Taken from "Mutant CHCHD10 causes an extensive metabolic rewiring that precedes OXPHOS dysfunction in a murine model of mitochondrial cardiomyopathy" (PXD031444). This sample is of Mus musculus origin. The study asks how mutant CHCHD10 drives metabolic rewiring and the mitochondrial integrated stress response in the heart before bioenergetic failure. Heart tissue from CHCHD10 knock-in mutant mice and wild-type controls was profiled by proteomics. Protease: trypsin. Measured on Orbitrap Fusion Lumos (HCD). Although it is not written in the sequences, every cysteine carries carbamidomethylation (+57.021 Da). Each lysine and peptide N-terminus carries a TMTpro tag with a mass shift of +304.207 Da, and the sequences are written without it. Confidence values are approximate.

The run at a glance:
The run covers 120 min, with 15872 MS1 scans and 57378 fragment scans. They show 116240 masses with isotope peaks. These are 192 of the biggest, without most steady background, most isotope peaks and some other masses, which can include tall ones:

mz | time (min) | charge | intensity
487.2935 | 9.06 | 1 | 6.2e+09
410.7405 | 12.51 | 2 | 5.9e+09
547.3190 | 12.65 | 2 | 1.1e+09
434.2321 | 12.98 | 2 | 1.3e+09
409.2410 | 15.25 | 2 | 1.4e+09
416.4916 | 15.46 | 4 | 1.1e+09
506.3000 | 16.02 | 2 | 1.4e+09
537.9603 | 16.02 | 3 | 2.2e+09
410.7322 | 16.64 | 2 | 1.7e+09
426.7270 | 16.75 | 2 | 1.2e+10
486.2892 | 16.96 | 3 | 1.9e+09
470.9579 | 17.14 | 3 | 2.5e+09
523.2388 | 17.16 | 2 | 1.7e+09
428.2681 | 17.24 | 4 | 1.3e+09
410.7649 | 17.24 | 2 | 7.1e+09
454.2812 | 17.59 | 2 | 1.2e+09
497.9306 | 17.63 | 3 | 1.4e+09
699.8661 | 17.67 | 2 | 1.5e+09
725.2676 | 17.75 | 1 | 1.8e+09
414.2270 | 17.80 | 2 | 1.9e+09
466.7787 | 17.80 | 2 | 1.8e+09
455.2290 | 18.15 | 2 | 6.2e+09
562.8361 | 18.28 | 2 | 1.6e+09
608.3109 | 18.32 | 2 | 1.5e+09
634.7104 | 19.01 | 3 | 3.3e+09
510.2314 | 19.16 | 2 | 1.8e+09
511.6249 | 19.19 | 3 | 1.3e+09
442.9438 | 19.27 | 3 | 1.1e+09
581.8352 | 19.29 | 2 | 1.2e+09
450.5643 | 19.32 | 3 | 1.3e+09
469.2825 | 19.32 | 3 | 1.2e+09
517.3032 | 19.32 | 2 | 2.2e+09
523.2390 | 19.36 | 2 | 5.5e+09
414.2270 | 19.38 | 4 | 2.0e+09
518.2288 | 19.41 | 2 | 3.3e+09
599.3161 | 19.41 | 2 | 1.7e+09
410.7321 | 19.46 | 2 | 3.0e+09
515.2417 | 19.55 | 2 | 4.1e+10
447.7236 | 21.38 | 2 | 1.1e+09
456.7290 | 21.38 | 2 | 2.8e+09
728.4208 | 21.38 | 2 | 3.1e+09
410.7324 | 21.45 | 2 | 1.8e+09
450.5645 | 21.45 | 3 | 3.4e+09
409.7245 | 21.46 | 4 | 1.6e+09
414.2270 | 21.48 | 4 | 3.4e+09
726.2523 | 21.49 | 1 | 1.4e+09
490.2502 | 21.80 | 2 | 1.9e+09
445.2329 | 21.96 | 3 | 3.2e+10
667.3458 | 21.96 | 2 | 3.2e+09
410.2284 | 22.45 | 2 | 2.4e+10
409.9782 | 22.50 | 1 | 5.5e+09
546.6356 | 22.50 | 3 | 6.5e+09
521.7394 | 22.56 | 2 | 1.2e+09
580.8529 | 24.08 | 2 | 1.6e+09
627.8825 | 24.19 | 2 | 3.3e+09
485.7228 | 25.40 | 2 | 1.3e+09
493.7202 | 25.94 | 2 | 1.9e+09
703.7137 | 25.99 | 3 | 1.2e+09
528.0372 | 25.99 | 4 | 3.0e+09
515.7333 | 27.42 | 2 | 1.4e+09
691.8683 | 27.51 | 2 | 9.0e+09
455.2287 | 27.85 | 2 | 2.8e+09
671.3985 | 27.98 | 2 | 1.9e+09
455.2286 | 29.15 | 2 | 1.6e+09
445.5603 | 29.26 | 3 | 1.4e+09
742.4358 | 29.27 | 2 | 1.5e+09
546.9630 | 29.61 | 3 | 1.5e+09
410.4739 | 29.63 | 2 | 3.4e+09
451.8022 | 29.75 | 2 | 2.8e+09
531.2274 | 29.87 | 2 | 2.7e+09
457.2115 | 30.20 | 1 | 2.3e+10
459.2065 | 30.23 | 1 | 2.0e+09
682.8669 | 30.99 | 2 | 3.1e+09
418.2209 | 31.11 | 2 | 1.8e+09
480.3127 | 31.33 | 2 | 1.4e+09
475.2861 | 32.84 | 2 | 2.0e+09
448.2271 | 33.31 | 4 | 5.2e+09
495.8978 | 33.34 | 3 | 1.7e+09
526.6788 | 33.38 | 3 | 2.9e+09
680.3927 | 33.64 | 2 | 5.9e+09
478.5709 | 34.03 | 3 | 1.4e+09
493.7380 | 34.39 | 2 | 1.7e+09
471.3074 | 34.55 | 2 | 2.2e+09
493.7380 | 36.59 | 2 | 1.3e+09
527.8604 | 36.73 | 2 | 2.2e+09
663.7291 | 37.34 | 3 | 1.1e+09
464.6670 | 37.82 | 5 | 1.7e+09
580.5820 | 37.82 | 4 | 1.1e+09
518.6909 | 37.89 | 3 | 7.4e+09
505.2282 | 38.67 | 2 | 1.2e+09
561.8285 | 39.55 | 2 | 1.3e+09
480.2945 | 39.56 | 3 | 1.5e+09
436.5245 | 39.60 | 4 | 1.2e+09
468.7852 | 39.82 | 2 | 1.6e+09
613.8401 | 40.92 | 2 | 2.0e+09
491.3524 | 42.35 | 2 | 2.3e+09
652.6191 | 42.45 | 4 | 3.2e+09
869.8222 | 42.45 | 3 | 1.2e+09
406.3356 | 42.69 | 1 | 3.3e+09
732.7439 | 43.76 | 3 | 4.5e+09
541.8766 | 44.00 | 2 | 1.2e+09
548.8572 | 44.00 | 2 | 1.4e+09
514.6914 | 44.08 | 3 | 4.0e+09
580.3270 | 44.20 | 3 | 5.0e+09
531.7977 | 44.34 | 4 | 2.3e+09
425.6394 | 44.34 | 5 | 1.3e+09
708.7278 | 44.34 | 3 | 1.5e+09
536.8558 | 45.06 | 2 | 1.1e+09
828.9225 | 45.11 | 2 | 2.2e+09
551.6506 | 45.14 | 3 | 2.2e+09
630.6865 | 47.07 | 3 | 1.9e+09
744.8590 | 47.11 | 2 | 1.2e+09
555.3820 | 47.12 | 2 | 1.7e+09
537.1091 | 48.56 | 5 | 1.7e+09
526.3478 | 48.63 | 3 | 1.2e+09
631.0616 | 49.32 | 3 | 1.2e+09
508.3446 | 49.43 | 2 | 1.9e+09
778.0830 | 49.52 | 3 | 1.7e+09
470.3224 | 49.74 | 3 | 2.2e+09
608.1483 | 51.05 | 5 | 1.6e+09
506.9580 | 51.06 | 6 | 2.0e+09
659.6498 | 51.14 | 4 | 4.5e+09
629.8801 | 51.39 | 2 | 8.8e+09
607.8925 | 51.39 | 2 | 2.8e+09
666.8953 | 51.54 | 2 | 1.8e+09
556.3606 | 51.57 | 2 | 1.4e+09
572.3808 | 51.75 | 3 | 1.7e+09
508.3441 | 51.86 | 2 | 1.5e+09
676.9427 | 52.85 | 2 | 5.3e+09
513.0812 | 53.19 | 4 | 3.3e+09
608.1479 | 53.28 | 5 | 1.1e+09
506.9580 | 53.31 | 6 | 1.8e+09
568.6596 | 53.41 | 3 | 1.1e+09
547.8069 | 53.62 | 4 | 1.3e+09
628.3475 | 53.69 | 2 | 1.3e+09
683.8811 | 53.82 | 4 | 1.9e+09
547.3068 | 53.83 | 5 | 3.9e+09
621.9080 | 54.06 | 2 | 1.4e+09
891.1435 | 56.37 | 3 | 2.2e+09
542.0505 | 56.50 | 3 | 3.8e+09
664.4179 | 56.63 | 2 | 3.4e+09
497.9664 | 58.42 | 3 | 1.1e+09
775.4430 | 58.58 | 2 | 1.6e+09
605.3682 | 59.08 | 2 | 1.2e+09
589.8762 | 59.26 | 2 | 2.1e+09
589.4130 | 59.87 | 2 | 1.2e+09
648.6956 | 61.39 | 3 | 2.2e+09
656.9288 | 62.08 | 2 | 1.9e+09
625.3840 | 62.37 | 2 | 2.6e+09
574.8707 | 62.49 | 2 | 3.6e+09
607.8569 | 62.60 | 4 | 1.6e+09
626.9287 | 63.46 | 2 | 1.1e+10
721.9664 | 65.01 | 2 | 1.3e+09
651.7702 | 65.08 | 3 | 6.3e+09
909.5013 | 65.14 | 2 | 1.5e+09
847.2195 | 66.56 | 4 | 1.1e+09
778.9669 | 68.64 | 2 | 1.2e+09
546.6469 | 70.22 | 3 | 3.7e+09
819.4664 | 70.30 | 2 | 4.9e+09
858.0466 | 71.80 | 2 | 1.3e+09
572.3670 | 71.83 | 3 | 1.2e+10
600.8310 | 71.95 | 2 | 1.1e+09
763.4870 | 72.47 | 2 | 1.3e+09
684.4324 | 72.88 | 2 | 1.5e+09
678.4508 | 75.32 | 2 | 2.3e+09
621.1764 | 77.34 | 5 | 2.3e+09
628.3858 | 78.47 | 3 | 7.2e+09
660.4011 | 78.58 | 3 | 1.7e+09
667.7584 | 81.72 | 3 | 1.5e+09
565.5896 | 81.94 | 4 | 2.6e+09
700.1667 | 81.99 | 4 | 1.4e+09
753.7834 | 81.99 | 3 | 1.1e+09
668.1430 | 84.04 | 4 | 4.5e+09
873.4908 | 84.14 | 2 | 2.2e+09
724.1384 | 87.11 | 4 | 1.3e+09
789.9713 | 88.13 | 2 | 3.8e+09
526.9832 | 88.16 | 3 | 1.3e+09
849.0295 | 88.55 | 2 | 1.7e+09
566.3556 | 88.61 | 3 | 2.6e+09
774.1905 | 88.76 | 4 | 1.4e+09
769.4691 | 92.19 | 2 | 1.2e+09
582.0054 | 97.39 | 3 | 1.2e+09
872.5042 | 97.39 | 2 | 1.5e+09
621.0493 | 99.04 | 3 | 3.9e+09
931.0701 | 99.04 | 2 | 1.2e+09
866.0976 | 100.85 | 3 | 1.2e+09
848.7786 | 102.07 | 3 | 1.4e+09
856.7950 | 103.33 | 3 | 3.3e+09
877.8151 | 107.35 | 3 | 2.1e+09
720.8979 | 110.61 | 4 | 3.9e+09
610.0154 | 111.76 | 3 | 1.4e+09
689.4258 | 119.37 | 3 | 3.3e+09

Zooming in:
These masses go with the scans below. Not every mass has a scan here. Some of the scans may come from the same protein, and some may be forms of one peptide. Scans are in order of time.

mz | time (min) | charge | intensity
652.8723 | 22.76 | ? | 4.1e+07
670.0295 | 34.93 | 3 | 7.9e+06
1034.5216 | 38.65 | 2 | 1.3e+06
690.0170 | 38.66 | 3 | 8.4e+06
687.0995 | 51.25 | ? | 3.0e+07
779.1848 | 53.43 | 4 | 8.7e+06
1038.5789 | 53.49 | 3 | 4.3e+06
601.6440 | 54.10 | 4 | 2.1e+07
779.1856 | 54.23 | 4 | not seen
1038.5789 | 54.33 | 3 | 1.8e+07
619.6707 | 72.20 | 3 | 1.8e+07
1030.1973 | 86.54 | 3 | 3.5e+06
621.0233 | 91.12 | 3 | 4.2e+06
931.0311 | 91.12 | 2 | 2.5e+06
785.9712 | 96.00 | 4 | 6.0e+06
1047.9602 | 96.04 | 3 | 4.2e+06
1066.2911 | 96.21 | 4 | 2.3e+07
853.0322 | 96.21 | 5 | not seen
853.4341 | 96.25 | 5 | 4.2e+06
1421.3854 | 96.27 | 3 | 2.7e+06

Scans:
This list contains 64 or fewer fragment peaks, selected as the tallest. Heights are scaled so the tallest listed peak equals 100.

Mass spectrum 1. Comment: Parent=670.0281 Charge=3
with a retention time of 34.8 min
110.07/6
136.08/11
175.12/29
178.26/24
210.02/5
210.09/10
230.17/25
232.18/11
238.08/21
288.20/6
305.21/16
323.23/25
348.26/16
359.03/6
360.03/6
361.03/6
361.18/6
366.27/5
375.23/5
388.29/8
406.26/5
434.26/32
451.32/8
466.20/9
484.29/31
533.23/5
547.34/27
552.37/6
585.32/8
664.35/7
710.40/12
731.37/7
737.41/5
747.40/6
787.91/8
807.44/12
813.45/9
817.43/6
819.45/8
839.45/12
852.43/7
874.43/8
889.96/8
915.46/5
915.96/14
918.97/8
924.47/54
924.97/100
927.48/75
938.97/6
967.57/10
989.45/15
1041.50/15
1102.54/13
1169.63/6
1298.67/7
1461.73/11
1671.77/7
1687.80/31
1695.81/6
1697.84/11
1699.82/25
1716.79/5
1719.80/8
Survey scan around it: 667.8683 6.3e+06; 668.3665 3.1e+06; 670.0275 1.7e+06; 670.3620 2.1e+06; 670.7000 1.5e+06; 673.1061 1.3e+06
Proposed peptide: EIYESDKCSIR
Chance of being right: 99%
From: Titin (Ttn, A2ASS6)
Fragment matches: 434.26 is b(1)+, 484.29 is y(5)++, 175.12 is y(1)+, 547.34 is b(2)+, 305.21 is cleaved tag, 1041.50 is b(6)+, 710.40 is b(3)+, 839.45 is b(4)+, 1461.73 is y(9)+, 136.08 is imm Y, 967.57 is y(5)+, 787.91 is y(10)++, 585.32 is y(7)++, 852.43 is b(9)-NH3++, 731.37 is y(9)++, 1298.67 is y(8)+, 664.35 is precursor-NH3+++, 288.20 is y(2)+, 1169.63 is y(7)+, 817.43 is b(8)++, 375.23 is y(3)+, 406.26 is a(1)+, 737.41 is b(7)++

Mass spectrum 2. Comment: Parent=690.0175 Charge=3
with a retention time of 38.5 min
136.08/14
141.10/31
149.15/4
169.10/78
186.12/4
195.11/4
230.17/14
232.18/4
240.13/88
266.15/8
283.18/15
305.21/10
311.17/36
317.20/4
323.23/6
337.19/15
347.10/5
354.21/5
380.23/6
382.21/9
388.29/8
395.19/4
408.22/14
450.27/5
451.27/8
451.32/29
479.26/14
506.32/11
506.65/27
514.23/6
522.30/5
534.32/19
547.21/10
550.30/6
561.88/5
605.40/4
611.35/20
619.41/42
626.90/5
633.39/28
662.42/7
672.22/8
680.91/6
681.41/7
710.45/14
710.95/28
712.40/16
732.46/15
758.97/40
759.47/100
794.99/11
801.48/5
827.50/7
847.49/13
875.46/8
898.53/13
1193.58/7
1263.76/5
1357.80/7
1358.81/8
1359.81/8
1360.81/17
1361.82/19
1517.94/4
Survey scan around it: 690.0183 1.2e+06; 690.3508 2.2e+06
Proposed peptide: TQVVDCGEYTCK
Chance of being right: 99%
From: Titin (Ttn, A2ASS6)
Fragment matches: 451.32 is y(1)+, 633.39 is b(3)+, 611.35 is y(2)+, 534.32 is b(2)+, 712.40 is y(3)+, 732.46 is b(4)+, 136.08 is imm Y, 847.49 is b(5)+, 305.21 is cleaved tag, 875.46 is y(4)+, 1193.58 is b(8)+, 605.40 is a(3)+

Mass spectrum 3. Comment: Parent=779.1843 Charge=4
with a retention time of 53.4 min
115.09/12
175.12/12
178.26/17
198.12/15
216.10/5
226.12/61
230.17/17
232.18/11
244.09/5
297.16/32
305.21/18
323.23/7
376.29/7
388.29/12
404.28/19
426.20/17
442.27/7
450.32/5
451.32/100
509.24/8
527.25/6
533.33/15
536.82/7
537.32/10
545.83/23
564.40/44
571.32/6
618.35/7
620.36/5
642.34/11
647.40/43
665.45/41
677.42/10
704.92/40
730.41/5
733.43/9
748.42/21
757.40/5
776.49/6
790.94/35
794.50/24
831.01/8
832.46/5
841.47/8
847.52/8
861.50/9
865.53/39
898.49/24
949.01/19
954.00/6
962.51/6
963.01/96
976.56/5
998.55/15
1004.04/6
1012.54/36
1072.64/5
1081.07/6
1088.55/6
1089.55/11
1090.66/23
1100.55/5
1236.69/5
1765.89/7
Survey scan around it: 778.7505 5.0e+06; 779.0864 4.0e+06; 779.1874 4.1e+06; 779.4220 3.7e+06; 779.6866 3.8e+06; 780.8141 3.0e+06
Proposed peptide: VESQLKDGDTNEVPQAETLK
Chance of being right: 99%
From: Titin (Ttn, A2ASS6)
Fragment matches: 451.32 is y(1)+, 963.01 is b(12)++, 226.12 is PQ internal, 564.40 is y(2)+, 647.40 is b(6)++, 665.45 is y(3)+, 704.92 is b(7)++, 865.53 is y(5)+, 1012.54 is b(13)++, 790.94 is b(9)++, 297.16 is PQA internal, 794.50 is y(4)+, 898.49 is b(11)++, 545.83 is y(7)++, 748.42 is b(4)+, 404.28 is b(1)+, 305.21 is cleaved tag, 426.20 is PQAE internal, 198.12 is PQ-CO internal, 533.33 is b(2)+, 537.32 is y(7)-NH3++, 861.50 is b(5)+, 733.43 is b(8)++, 847.52 is y(5)-H2O+, 841.47 is b(10)++, 536.82 is y(7)-H2O++, 376.29 is a(1)+, 954.00 is b(12)-H2O++, 527.25 is PQAET internal, 1004.04 is b(13)-NH3++, 776.49 is y(4)-H2O+, 620.36 is b(3)+, 832.46 is b(10)-H2O++, 976.56 is y(6)-NH3+, 1072.64 is y(7)-H2O+, 216.10 is SQ internal, 244.09 is NE internal, 730.41 is b(4)-H2O+

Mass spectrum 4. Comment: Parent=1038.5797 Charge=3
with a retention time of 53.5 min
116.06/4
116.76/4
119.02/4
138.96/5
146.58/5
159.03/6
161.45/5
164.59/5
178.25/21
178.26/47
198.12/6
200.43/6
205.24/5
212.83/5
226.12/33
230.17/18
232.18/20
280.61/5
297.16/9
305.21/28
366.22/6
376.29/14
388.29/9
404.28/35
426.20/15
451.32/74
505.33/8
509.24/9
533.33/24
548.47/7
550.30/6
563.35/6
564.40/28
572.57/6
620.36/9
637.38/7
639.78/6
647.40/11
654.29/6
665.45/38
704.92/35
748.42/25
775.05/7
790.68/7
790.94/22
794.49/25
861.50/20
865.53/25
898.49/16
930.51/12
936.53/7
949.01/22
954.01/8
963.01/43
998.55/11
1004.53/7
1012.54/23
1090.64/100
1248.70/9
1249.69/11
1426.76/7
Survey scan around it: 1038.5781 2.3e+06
The same neutral mass as scan 3, at another charge and at about the same time. Shared peaks include that scan's b(11)++, b(12)++, b(13)++, y(1)+, y(2)+, y(3)+, y(4)+ and y(5)+.
Proposed peptide: VESQLKDGDTNEVPQAETLK
Chance of being right: 99%
From: Titin (Ttn, A2ASS6)
Fragment matches: 1090.64 is y(7)+, 451.32 is y(1)+, 963.01 is b(12)++, 665.45 is y(3)+, 404.28 is b(1)+, 704.92 is b(7)++, 226.12 is PQ internal, 564.40 is y(2)+, 305.21 is cleaved tag, 794.49 is y(4)+, 748.42 is b(4)+, 865.53 is y(5)+, 533.33 is b(2)+, 1012.54 is b(13)++, 790.94 is b(9)++, 861.50 is b(5)+, 898.49 is b(11)++, 426.20 is PQAE internal, 376.29 is a(1)+, 647.40 is b(6)++, 297.16 is PQA internal, 620.36 is b(3)+, 954.01 is b(12)-H2O++, 505.33 is a(2)+, 198.12 is PQ-CO internal

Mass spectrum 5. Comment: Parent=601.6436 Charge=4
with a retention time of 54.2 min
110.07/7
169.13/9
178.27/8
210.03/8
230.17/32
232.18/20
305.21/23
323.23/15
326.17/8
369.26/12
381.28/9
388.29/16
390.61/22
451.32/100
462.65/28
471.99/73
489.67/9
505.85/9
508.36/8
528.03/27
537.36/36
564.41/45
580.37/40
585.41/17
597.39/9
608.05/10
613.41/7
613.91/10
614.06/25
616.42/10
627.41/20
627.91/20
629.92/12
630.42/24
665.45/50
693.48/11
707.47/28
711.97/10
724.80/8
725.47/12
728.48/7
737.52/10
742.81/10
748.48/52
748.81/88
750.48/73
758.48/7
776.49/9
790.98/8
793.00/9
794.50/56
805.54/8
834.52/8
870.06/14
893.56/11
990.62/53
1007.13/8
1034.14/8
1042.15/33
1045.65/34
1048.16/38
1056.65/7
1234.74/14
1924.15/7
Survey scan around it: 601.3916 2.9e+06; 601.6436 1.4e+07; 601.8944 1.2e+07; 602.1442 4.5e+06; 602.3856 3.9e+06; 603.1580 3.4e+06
Proposed peptide: KKPFPVETLK
Chance of being right: 99%
From: Titin (Ttn, A2ASS6)
Fragment matches: 451.32 is y(1)+, 471.99 is b(4)+++, 794.50 is y(4)+, 990.62 is y(6)+, 665.45 is y(3)+, 564.41 is y(2)+, 580.37 is b(7)+++, 537.36 is b(6)+++, 707.47 is b(4)++, 614.06 is b(8)+++, 305.21 is cleaved tag, 390.61 is b(2)+++, 585.41 is b(2)++, 1234.74 is y(8)+, 870.06 is b(7)++, 369.26 is b(1)++, 893.56 is y(5)+, 737.52 is b(1)+, 776.49 is y(4)-H2O+, 597.39 is precursor-NH3++++, 326.17 is PVE internal, 805.54 is b(6)++

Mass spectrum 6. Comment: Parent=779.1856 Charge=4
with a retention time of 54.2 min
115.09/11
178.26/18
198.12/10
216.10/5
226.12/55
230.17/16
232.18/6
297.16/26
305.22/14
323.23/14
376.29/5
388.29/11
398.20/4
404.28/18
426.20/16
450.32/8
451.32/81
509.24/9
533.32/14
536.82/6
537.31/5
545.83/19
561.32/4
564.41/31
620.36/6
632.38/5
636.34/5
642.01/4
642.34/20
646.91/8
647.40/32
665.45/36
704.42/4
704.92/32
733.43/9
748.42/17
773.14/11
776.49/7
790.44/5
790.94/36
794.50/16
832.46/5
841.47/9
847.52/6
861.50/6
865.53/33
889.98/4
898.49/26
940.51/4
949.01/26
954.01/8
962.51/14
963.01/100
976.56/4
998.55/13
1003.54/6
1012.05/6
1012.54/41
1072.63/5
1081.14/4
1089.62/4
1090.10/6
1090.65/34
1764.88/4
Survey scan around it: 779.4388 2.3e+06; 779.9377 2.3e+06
The same neutral mass as scan 4, in a different charge state. Recurring here: scan 4's b(12)++, b(13)++, y(1)+, y(2)+, y(3)+, y(4)+, y(5)+ and y(7)+.
Proposed peptide: VESQLKDGDTNEVPQAETLK
Chance of being right: 99%
From: Titin (Ttn, A2ASS6)
Fragment matches: 963.01 is b(12)++, 451.32 is y(1)+, 226.12 is PQ internal, 1012.54 is b(13)++, 790.94 is b(9)++, 665.45 is y(3)+, 1090.65 is y(7)+, 865.53 is y(5)+, 704.92 is b(7)++, 647.40 is b(6)++, 564.41 is y(2)+, 898.49 is b(11)++, 297.16 is PQA internal, 545.83 is y(7)++, 404.28 is b(1)+, 748.42 is b(4)+, 426.20 is PQAE internal, 794.50 is y(4)+, 533.32 is b(2)+, 305.22 is cleaved tag, 198.12 is PQ-CO internal, 733.43 is b(8)++, 841.47 is b(10)++, 954.01 is b(12)-H2O++, 776.49 is y(4)-H2O+, 536.82 is y(7)-H2O++, 861.50 is b(5)+, 620.36 is b(3)+, 1003.54 is b(13)-H2O++, 847.52 is y(5)-H2O+, 537.31 is y(7)-NH3++, 832.46 is b(10)-H2O++, 216.10 is SQ internal, 1072.63 is y(7)-H2O+, 376.29 is a(1)+, 976.56 is y(6)-NH3+, 889.98 is b(11)-NH3++

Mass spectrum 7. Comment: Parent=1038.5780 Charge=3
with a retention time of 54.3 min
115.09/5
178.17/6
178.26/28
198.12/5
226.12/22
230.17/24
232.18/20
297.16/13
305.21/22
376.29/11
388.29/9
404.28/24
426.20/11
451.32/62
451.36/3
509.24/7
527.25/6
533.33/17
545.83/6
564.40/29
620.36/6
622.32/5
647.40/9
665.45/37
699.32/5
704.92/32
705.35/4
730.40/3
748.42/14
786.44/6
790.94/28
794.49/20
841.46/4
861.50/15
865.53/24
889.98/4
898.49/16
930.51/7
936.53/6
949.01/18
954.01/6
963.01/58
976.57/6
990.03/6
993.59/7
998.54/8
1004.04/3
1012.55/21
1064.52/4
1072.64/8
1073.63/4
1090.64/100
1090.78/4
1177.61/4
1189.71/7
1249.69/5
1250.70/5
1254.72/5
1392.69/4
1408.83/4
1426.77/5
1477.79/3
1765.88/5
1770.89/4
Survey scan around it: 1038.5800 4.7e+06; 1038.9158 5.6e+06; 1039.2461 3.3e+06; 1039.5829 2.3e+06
Same neutral mass as scan 6, at another charge and at about the same time. Shared peaks include that scan's b(13)++, y(1)+, y(2)+, y(3)+, y(4)+, y(5)+, y(7)+ and y(7)++.
Proposed peptide: VESQLKDGDTNEVPQAETLK
Chance of being right: 99%
From: Titin (Ttn, A2ASS6)
Fragment matches: 1090.64 is y(7)+, 451.32 is y(1)+, 963.01 is b(12)++, 665.45 is y(3)+, 704.92 is b(7)++, 564.40 is y(2)+, 790.94 is b(9)++, 404.28 is b(1)+, 865.53 is y(5)+, 305.21 is cleaved tag, 226.12 is PQ internal, 1012.55 is b(13)++, 794.49 is y(4)+, 533.33 is b(2)+, 898.49 is b(11)++, 861.50 is b(5)+, 748.42 is b(4)+, 297.16 is PQA internal, 426.20 is PQAE internal, 376.29 is a(1)+, 647.40 is b(6)++, 1072.64 is y(7)-H2O+, 1189.71 is y(8)+, 993.59 is y(6)+, 954.01 is b(12)-H2O++, 527.25 is PQAET internal, 976.57 is y(6)-NH3+, 545.83 is y(7)++, 620.36 is b(3)+, 198.12 is PQ-CO internal, 889.98 is b(11)-NH3++, 1408.83 is b(7)+, 841.46 is b(10)++, 730.40 is b(4)-H2O+, 1004.04 is b(13)-NH3++

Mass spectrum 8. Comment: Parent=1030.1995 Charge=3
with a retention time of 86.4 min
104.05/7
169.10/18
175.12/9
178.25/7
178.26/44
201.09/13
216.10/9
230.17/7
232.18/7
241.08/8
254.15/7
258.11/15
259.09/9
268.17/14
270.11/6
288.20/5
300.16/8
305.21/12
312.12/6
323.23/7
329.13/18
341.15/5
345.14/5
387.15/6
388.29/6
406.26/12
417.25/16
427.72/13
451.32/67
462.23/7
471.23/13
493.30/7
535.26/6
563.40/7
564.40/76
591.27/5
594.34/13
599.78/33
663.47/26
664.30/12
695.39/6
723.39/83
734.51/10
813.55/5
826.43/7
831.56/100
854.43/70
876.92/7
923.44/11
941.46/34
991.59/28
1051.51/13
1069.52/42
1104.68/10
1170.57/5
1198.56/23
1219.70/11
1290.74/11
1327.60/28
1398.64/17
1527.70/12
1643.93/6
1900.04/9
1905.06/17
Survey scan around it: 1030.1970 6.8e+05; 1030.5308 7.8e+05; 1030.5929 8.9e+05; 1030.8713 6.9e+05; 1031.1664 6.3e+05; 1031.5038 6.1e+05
Proposed peptide: TSTEMSQEEAEGTLADLCPAVLK
Chance of being right: 99%
From: Titin (Ttn, A2ASS6)
Fragment matches: 831.56 is y(5)+, 723.39 is b(4)+, 564.40 is y(2)+, 854.43 is b(5)+, 451.32 is y(1)+, 1069.52 is b(7)+, 941.46 is b(6)+, 1327.60 is b(9)+, 991.59 is y(6)+, 663.47 is y(3)+, 1198.56 is b(8)+, 329.13 is CPA internal, 169.10 is PA internal, 1398.64 is b(10)+, 258.11 is QE internal, 268.17 is PAV internal, 1051.51 is b(7)-H2O+, 594.34 is b(3)+, 201.09 is EA internal, 406.26 is b(1)+, 305.21 is cleaved tag, 1290.74 is y(9)+, 923.44 is b(6)-H2O+, 1219.70 is y(8)+, 734.51 is y(4)+, 1104.68 is y(7)+, 216.10 is SQ internal, 259.09 is EE internal, 300.16 is LAD internal, 241.08 is EE-H2O internal, 493.30 is b(2)+, 104.05 is imm M, 826.43 is a(5)+, 695.39 is a(4)+, 387.15 is QEE internal, 345.14 is SQE internal

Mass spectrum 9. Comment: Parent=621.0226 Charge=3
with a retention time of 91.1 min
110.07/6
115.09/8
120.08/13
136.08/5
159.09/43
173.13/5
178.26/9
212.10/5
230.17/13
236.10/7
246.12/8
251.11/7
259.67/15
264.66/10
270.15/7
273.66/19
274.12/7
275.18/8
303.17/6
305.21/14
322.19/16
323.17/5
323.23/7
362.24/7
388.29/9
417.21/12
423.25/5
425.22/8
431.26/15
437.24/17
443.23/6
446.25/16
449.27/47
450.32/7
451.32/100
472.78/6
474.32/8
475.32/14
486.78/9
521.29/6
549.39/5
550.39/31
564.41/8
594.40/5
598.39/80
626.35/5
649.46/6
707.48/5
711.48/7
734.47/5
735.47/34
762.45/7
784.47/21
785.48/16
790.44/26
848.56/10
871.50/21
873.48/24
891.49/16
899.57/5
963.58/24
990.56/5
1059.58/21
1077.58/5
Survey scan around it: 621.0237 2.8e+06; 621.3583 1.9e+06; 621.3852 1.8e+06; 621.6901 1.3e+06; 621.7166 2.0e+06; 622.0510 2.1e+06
Proposed peptide: GSPPFTVSWFK
Chance of being right: 99%
From: Titin (Ttn, A2ASS6)
Fragment matches: 451.32 is y(1)+, 598.39 is y(2)+, 449.27 is b(2)+, 159.09 is imm W, 790.44 is b(5)+, 873.48 is b(6)-H2O+, 871.50 is y(4)+, 784.47 is y(3)+, 1059.58 is b(8)-H2O+, 891.49 is b(6)+, 431.26 is b(2)-H2O+, 305.21 is cleaved tag, 120.08 is imm F, 246.12 is SW-CO internal, 762.45 is a(5)+, 362.24 is b(1)+, 274.12 is SW internal, 443.23 is PPFT internal, 990.56 is b(7)+

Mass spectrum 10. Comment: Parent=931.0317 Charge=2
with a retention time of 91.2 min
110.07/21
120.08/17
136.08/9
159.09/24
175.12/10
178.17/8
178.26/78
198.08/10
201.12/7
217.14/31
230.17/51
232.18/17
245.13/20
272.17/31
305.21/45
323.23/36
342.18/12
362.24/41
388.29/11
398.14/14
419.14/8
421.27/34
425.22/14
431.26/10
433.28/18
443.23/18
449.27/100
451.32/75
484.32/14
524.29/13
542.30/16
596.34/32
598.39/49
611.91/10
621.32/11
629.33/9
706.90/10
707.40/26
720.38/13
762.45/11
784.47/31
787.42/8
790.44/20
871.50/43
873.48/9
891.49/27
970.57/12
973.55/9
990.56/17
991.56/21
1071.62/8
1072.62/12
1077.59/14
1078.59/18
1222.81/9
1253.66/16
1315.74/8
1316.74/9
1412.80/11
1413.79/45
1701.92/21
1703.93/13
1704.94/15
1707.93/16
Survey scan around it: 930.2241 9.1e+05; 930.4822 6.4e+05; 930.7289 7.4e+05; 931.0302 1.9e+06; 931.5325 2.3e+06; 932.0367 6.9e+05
Same neutral mass as scan 9, at another charge and at about the same time. Recurring here: that scan's b(2)+, b(5)+, b(6)+, b(7)+, y(1)+, y(2)+, y(3)+ and y(4)+.
Proposed peptide: GSPPFTVSWFK
Chance of being right: 99%
From: Titin (Ttn, A2ASS6)
Fragment matches: 449.27 is b(2)+, 451.32 is y(1)+, 598.39 is y(2)+, 305.21 is cleaved tag, 871.50 is y(4)+, 362.24 is b(1)+, 421.27 is a(2)+, 784.47 is y(3)+, 891.49 is b(6)+, 159.09 is imm W, 991.56 is b(7)+ iso1, 790.44 is b(5)+, 1078.59 is b(8)+ iso1, 443.23 is PPFT internal, 990.56 is b(7)+, 120.08 is imm F, 542.30 is PPFTV internal, 1077.59 is b(8)+, 970.57 is y(5)+, 342.18 is PPF internal, 1412.80 is y(9)+, 762.45 is a(5)+, 431.26 is b(2)-H2O+, 706.90 is y(9)++, 629.33 is PPFTVS internal, 1316.74 is y(8)+ iso1, 873.48 is b(6)-H2O+, 1315.74 is y(8)+, 1071.62 is y(6)+, 201.12 is TV internal

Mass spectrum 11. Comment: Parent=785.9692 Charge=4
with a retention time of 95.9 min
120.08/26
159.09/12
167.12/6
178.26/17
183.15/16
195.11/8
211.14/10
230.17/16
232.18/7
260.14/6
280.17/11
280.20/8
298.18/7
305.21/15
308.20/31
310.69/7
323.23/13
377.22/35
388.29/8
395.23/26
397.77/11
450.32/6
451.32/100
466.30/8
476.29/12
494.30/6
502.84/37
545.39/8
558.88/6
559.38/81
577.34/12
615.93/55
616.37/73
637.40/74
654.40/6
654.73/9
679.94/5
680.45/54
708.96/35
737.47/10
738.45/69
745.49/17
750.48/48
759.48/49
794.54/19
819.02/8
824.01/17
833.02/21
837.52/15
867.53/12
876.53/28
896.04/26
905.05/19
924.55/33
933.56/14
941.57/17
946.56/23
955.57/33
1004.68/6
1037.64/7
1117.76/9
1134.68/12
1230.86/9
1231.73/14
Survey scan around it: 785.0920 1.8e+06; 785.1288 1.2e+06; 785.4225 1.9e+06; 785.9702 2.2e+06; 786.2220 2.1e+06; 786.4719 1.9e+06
Proposed peptide: GKPLILEGTFSGTPPISVTWK
Chance of being right: 99%
From: Titin (Ttn, A2ASS6)
Fragment matches: 451.32 is y(1)+, 559.38 is b(5)++, 637.40 is y(2)+, 616.37 is y(8)++, 738.45 is y(3)+, 615.93 is b(6)++, 680.45 is b(7)++, 759.48 is b(9)++, 750.48 is b(9)-H2O++, 502.84 is b(4)++, 708.96 is b(8)++, 924.55 is y(5)+, 955.57 is b(13)++, 308.20 is PPI internal, 876.53 is b(11)++, 120.08 is imm F, 395.23 is PPIS internal, 896.04 is b(12)-H2O++, 946.56 is b(13)-H2O++, 833.02 is b(10)++, 794.54 is b(2)+, 905.05 is b(12)++, 824.01 is b(10)-H2O++, 183.15 is PL-CO internal, 305.21 is cleaved tag, 837.52 is y(4)+, 1231.73 is y(8)+, 159.09 is imm W, 1134.68 is y(7)+, 867.53 is b(11)-H2O++, 280.17 is PIS-H2O internal, 397.77 is b(2)++, 211.14 is PL internal, 1117.76 is b(5)+, 1230.86 is b(6)+, 195.11 is PP internal, 1037.64 is y(6)+, 298.18 is PIS internal, 310.69 is y(2)-NH3++, 1004.68 is b(4)+, 167.12 is PP-CO internal, 494.30 is PPISV internal

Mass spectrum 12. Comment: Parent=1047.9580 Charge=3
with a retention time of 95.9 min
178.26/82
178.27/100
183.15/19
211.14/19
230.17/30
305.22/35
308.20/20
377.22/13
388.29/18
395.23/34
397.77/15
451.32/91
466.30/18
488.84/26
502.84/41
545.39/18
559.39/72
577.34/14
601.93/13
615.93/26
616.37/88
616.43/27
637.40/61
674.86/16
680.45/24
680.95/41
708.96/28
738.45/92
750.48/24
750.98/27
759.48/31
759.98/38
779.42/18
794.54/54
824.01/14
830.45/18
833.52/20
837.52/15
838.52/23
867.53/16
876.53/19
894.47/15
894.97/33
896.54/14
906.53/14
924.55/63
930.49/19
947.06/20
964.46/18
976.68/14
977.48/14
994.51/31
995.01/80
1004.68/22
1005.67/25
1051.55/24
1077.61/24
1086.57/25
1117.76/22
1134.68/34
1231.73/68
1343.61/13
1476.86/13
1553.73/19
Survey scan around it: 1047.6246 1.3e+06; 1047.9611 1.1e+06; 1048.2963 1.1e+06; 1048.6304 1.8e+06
Proposed peptide: GKPLILEGTFSGTPPISVTWK with an M+1 precursor
Chance of being right: 99%
From: Titin (Ttn, A2ASS6)
Fragment matches: 738.45 is y(3)+, 451.32 is y(1)+, 616.37 is y(8)++, 559.39 is b(5)++, 1231.73 is y(8)+, 924.55 is y(5)+, 637.40 is y(2)+, 794.54 is b(2)+, 680.95 is b(7)++ iso1, 502.84 is b(4)++, 759.98 is b(9)++ iso1, 305.22 is cleaved tag, 395.23 is PPIS internal, 1134.68 is y(7)+, 759.48 is b(9)++, 708.96 is b(8)++, 616.43 is b(6)++ iso1, 750.98 is b(9)-H2O++ iso1, 615.93 is b(6)++, 1005.67 is b(4)+ iso1, 680.45 is b(7)++, 750.48 is b(9)-H2O++, 838.52 is y(4)+ iso1, 1117.76 is b(5)+, 1004.68 is b(4)+, 308.20 is PPI internal, 947.06 is b(13)-NH3++, 211.14 is PL internal, 183.15 is PL-CO internal, 876.53 is b(11)++, 867.53 is b(11)-H2O++, 837.52 is y(4)+, 397.77 is b(2)++, 824.01 is b(10)-H2O++, 976.68 is a(4)+, 906.53 is y(5)-H2O+

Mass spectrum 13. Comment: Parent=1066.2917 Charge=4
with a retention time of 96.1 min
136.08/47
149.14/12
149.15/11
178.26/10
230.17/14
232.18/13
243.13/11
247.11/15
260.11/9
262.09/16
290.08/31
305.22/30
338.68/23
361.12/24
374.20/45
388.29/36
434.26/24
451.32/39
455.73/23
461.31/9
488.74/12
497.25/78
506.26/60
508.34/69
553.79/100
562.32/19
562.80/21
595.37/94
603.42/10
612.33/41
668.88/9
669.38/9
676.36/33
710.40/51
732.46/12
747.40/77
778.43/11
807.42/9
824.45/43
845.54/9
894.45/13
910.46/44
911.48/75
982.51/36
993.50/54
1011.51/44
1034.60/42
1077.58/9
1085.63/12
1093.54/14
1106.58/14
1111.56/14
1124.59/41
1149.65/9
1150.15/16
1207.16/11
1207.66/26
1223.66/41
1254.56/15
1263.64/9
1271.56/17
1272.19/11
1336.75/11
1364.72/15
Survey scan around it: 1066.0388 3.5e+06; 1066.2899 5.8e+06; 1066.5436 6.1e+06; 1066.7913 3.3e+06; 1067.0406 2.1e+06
Proposed peptide: EQNAYTLVIEAVKTEDEGEYVCEASNDSGK with an M+1 precursor
Chance of being right: 99%
From: Titin (Ttn, A2ASS6)
Fragment matches: 595.37 is y(3)+, 747.40 is b(4)+, 911.48 is y(6)+, 508.34 is y(2)+, 993.50 is b(6)-H2O+, 710.40 is y(4)+, 136.08 is imm Y, 1011.51 is b(6)+, 910.46 is b(5)+, 824.45 is y(5)+, 1034.60 is b(13)++, 1223.66 is b(8)+, 1124.59 is b(7)+, 451.32 is y(1)+, 982.51 is y(7)+, 676.36 is b(3)+, 290.08 is CE internal, 305.22 is cleaved tag, 1207.66 is b(16)++ iso1, 361.12 is CEA internal, 434.26 is b(1)+, 562.32 is b(2)+, 262.09 is CE-CO internal, 1150.15 is b(15)++ iso1, 1364.72 is b(19)++, 1254.56 is y(9)-NH3+, 1093.54 is y(8)-H2O+, 1111.56 is y(8)+, 1106.58 is b(7)-H2O+, 894.45 is y(6)-NH3+, 732.46 is EAVK internal, 1207.16 is b(16)++, 1336.75 is b(9)+, 778.43 is KTED internal, 243.13 is IE internal, 603.42 is AVK internal, 807.42 is y(5)-NH3+, 1149.65 is b(15)++, 260.11 is VC internal

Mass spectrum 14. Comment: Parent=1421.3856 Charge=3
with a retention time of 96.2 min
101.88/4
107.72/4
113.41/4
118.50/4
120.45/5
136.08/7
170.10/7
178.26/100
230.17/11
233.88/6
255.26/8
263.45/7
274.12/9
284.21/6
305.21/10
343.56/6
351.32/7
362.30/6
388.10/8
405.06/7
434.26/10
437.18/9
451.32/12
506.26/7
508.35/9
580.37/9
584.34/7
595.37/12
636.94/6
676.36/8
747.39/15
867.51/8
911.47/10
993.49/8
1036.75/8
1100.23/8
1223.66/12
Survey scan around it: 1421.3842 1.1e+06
Proposed peptide: EQNAYTLVIEAVKTEDEGEYVCEASNDSGK with an M+1 precursor
Chance of being right: 90%
From: Titin (Ttn, A2ASS6)
Fragment matches: 747.39 is b(4)+, 451.32 is y(1)+, 1223.66 is b(8)+, 595.37 is y(3)+, 911.47 is y(6)+, 305.21 is cleaved tag, 434.26 is b(1)+, 508.35 is y(2)+, 993.49 is b(6)-H2O+, 676.36 is b(3)+, 136.08 is imm Y

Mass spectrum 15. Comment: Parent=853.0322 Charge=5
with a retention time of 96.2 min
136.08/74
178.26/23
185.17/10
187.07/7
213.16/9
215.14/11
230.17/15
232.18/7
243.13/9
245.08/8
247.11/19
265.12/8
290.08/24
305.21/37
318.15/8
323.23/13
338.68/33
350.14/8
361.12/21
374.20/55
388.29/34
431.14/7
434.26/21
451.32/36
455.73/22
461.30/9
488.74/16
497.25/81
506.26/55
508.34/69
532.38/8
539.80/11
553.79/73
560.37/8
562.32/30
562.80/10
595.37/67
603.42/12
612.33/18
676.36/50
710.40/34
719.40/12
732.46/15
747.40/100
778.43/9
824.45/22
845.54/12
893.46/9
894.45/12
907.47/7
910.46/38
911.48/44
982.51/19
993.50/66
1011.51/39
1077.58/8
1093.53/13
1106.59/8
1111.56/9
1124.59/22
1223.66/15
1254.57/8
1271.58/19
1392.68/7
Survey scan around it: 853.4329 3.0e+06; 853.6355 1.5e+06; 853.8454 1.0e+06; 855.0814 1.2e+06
Proposed peptide: EQNAYTLVIEAVKTEDEGEYVCEASNDSGK
Chance of being right: 99%
From: Titin (Ttn, A2ASS6)
Fragment matches: 747.40 is b(4)+, 136.08 is imm Y, 508.34 is y(2)+, 595.37 is y(3)+, 993.50 is b(6)-H2O+, 676.36 is b(3)+, 911.48 is y(6)+, 1011.51 is b(6)+, 910.46 is b(5)+, 305.21 is cleaved tag, 451.32 is y(1)+, 710.40 is y(4)+, 562.32 is b(2)+, 290.08 is CE internal, 1124.59 is b(7)+, 824.45 is y(5)+, 434.26 is b(1)+, 361.12 is CEA internal, 247.11 is YT-H2O internal, 1271.58 is y(9)+, 982.51 is y(7)+, 1223.66 is b(8)+, 732.46 is EAVK internal, 603.42 is AVK internal, 719.40 is a(4)+, 894.45 is y(6)-NH3+, 215.14 is TL internal, 185.17 is LV-CO internal, 778.43 is KTED internal, 1111.56 is y(8)+, 893.46 is y(6)-H2O+, 243.13 is IE internal, 213.16 is LV internal, 350.14 is GEY internal, 1254.57 is y(9)-NH3+, 532.38 is VK internal, 1106.59 is b(7)-H2O+, 265.12 is YT internal, 245.08 is ED internal, 187.07 is EG internal, 431.14 is EDEG internal

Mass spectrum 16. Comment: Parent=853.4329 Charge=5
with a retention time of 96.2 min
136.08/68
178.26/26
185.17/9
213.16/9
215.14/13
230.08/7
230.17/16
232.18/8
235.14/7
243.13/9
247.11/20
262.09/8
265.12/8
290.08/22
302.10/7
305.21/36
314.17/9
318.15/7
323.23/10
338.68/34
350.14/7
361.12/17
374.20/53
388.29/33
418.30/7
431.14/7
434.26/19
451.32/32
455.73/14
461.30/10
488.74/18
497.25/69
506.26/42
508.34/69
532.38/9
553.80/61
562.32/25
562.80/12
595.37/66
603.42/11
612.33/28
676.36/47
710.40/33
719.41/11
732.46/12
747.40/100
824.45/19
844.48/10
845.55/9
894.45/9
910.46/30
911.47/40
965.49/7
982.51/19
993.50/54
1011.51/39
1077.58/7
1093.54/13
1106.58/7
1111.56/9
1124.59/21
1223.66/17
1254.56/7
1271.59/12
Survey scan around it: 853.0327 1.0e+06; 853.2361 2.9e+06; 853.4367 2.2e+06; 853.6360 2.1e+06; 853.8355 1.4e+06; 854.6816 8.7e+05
Proposed peptide: EQNAYTLVIEAVKTEDEGEYVCEASNDSGK with an M+2 precursor
Chance of being right: 99%
From: Titin (Ttn, A2ASS6)
Fragment matches: 747.40 is b(4)+, 508.34 is y(2)+, 136.08 is imm Y, 595.37 is y(3)+, 993.50 is b(6)-H2O+, 676.36 is b(3)+, 911.47 is y(6)+, 1011.51 is b(6)+, 305.21 is cleaved tag, 710.40 is y(4)+, 451.32 is y(1)+, 910.46 is b(5)+, 562.32 is b(2)+, 290.08 is CE internal, 1124.59 is b(7)+, 247.11 is YT-H2O internal, 434.26 is b(1)+, 824.45 is y(5)+, 982.51 is y(7)+, 361.12 is CEA internal, 1223.66 is b(8)+, 215.14 is TL internal, 1093.54 is y(8)-H2O+, 1271.59 is y(9)+, 732.46 is EAVK internal, 719.41 is a(4)+, 603.42 is AVK internal, 185.17 is LV-CO internal, 532.38 is VK internal, 243.13 is IE internal, 1111.56 is y(8)+, 894.45 is y(6)-NH3+, 314.17 is IEA internal, 213.16 is LV internal, 262.09 is CE-CO internal, 265.12 is YT internal, 350.14 is GEY internal, 302.10 is DEG internal, 965.49 is y(7)-NH3+, 1254.56 is y(9)-NH3+, 1106.58 is b(7)-H2O+, 431.14 is EDEG internal, 230.08 is ND internal

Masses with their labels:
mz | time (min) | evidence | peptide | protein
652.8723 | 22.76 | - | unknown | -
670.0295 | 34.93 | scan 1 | EIYESDKCSIR | Ttn
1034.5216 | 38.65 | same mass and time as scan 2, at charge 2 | TQVVDCGEYTCK | Ttn
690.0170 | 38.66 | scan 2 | TQVVDCGEYTCK | Ttn
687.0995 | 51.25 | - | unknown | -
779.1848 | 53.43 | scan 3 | VESQLKDGDTNEVPQAETLK | Ttn
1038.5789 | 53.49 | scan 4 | VESQLKDGDTNEVPQAETLK | Ttn
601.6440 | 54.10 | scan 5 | KKPFPVETLK | Ttn
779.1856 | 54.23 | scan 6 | VESQLKDGDTNEVPQAETLK | Ttn
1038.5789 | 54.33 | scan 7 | VESQLKDGDTNEVPQAETLK | Ttn
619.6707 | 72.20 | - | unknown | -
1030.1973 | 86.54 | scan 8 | TSTEMSQEEAEGTLADLCPAVLK | Ttn
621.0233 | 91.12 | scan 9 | GSPPFTVSWFK | Ttn
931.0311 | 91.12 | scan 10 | GSPPFTVSWFK | Ttn
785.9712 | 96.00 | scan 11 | GKPLILEGTFSGTPPISVTWK | Ttn
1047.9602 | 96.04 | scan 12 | GKPLILEGTFSGTPPISVTWK with an M+1 precursor | Ttn
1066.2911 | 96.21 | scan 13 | EQNAYTLVIEAVKTEDEGEYVCEASNDSGK with an M+1 precursor | Ttn
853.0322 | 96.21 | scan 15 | EQNAYTLVIEAVKTEDEGEYVCEASNDSGK | Ttn
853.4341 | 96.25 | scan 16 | EQNAYTLVIEAVKTEDEGEYVCEASNDSGK with an M+2 precursor | Ttn
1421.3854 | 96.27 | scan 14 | EQNAYTLVIEAVKTEDEGEYVCEASNDSGK with an M+1 precursor | Ttn

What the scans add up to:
- Scans 1, 2, 3, 4, 5, 6, 7, 8, 9, 10, 11, 12, 13, 14, 15 and 16: 8 peptides of Titin (Ttn, A2ASS6). These scans cover residues 4204-4223, 4233-4255, 4300-4329, 4383-4393, 4406-4417, 8291-8300, 8688-8698 and 8770-8790 of its 35213 residues.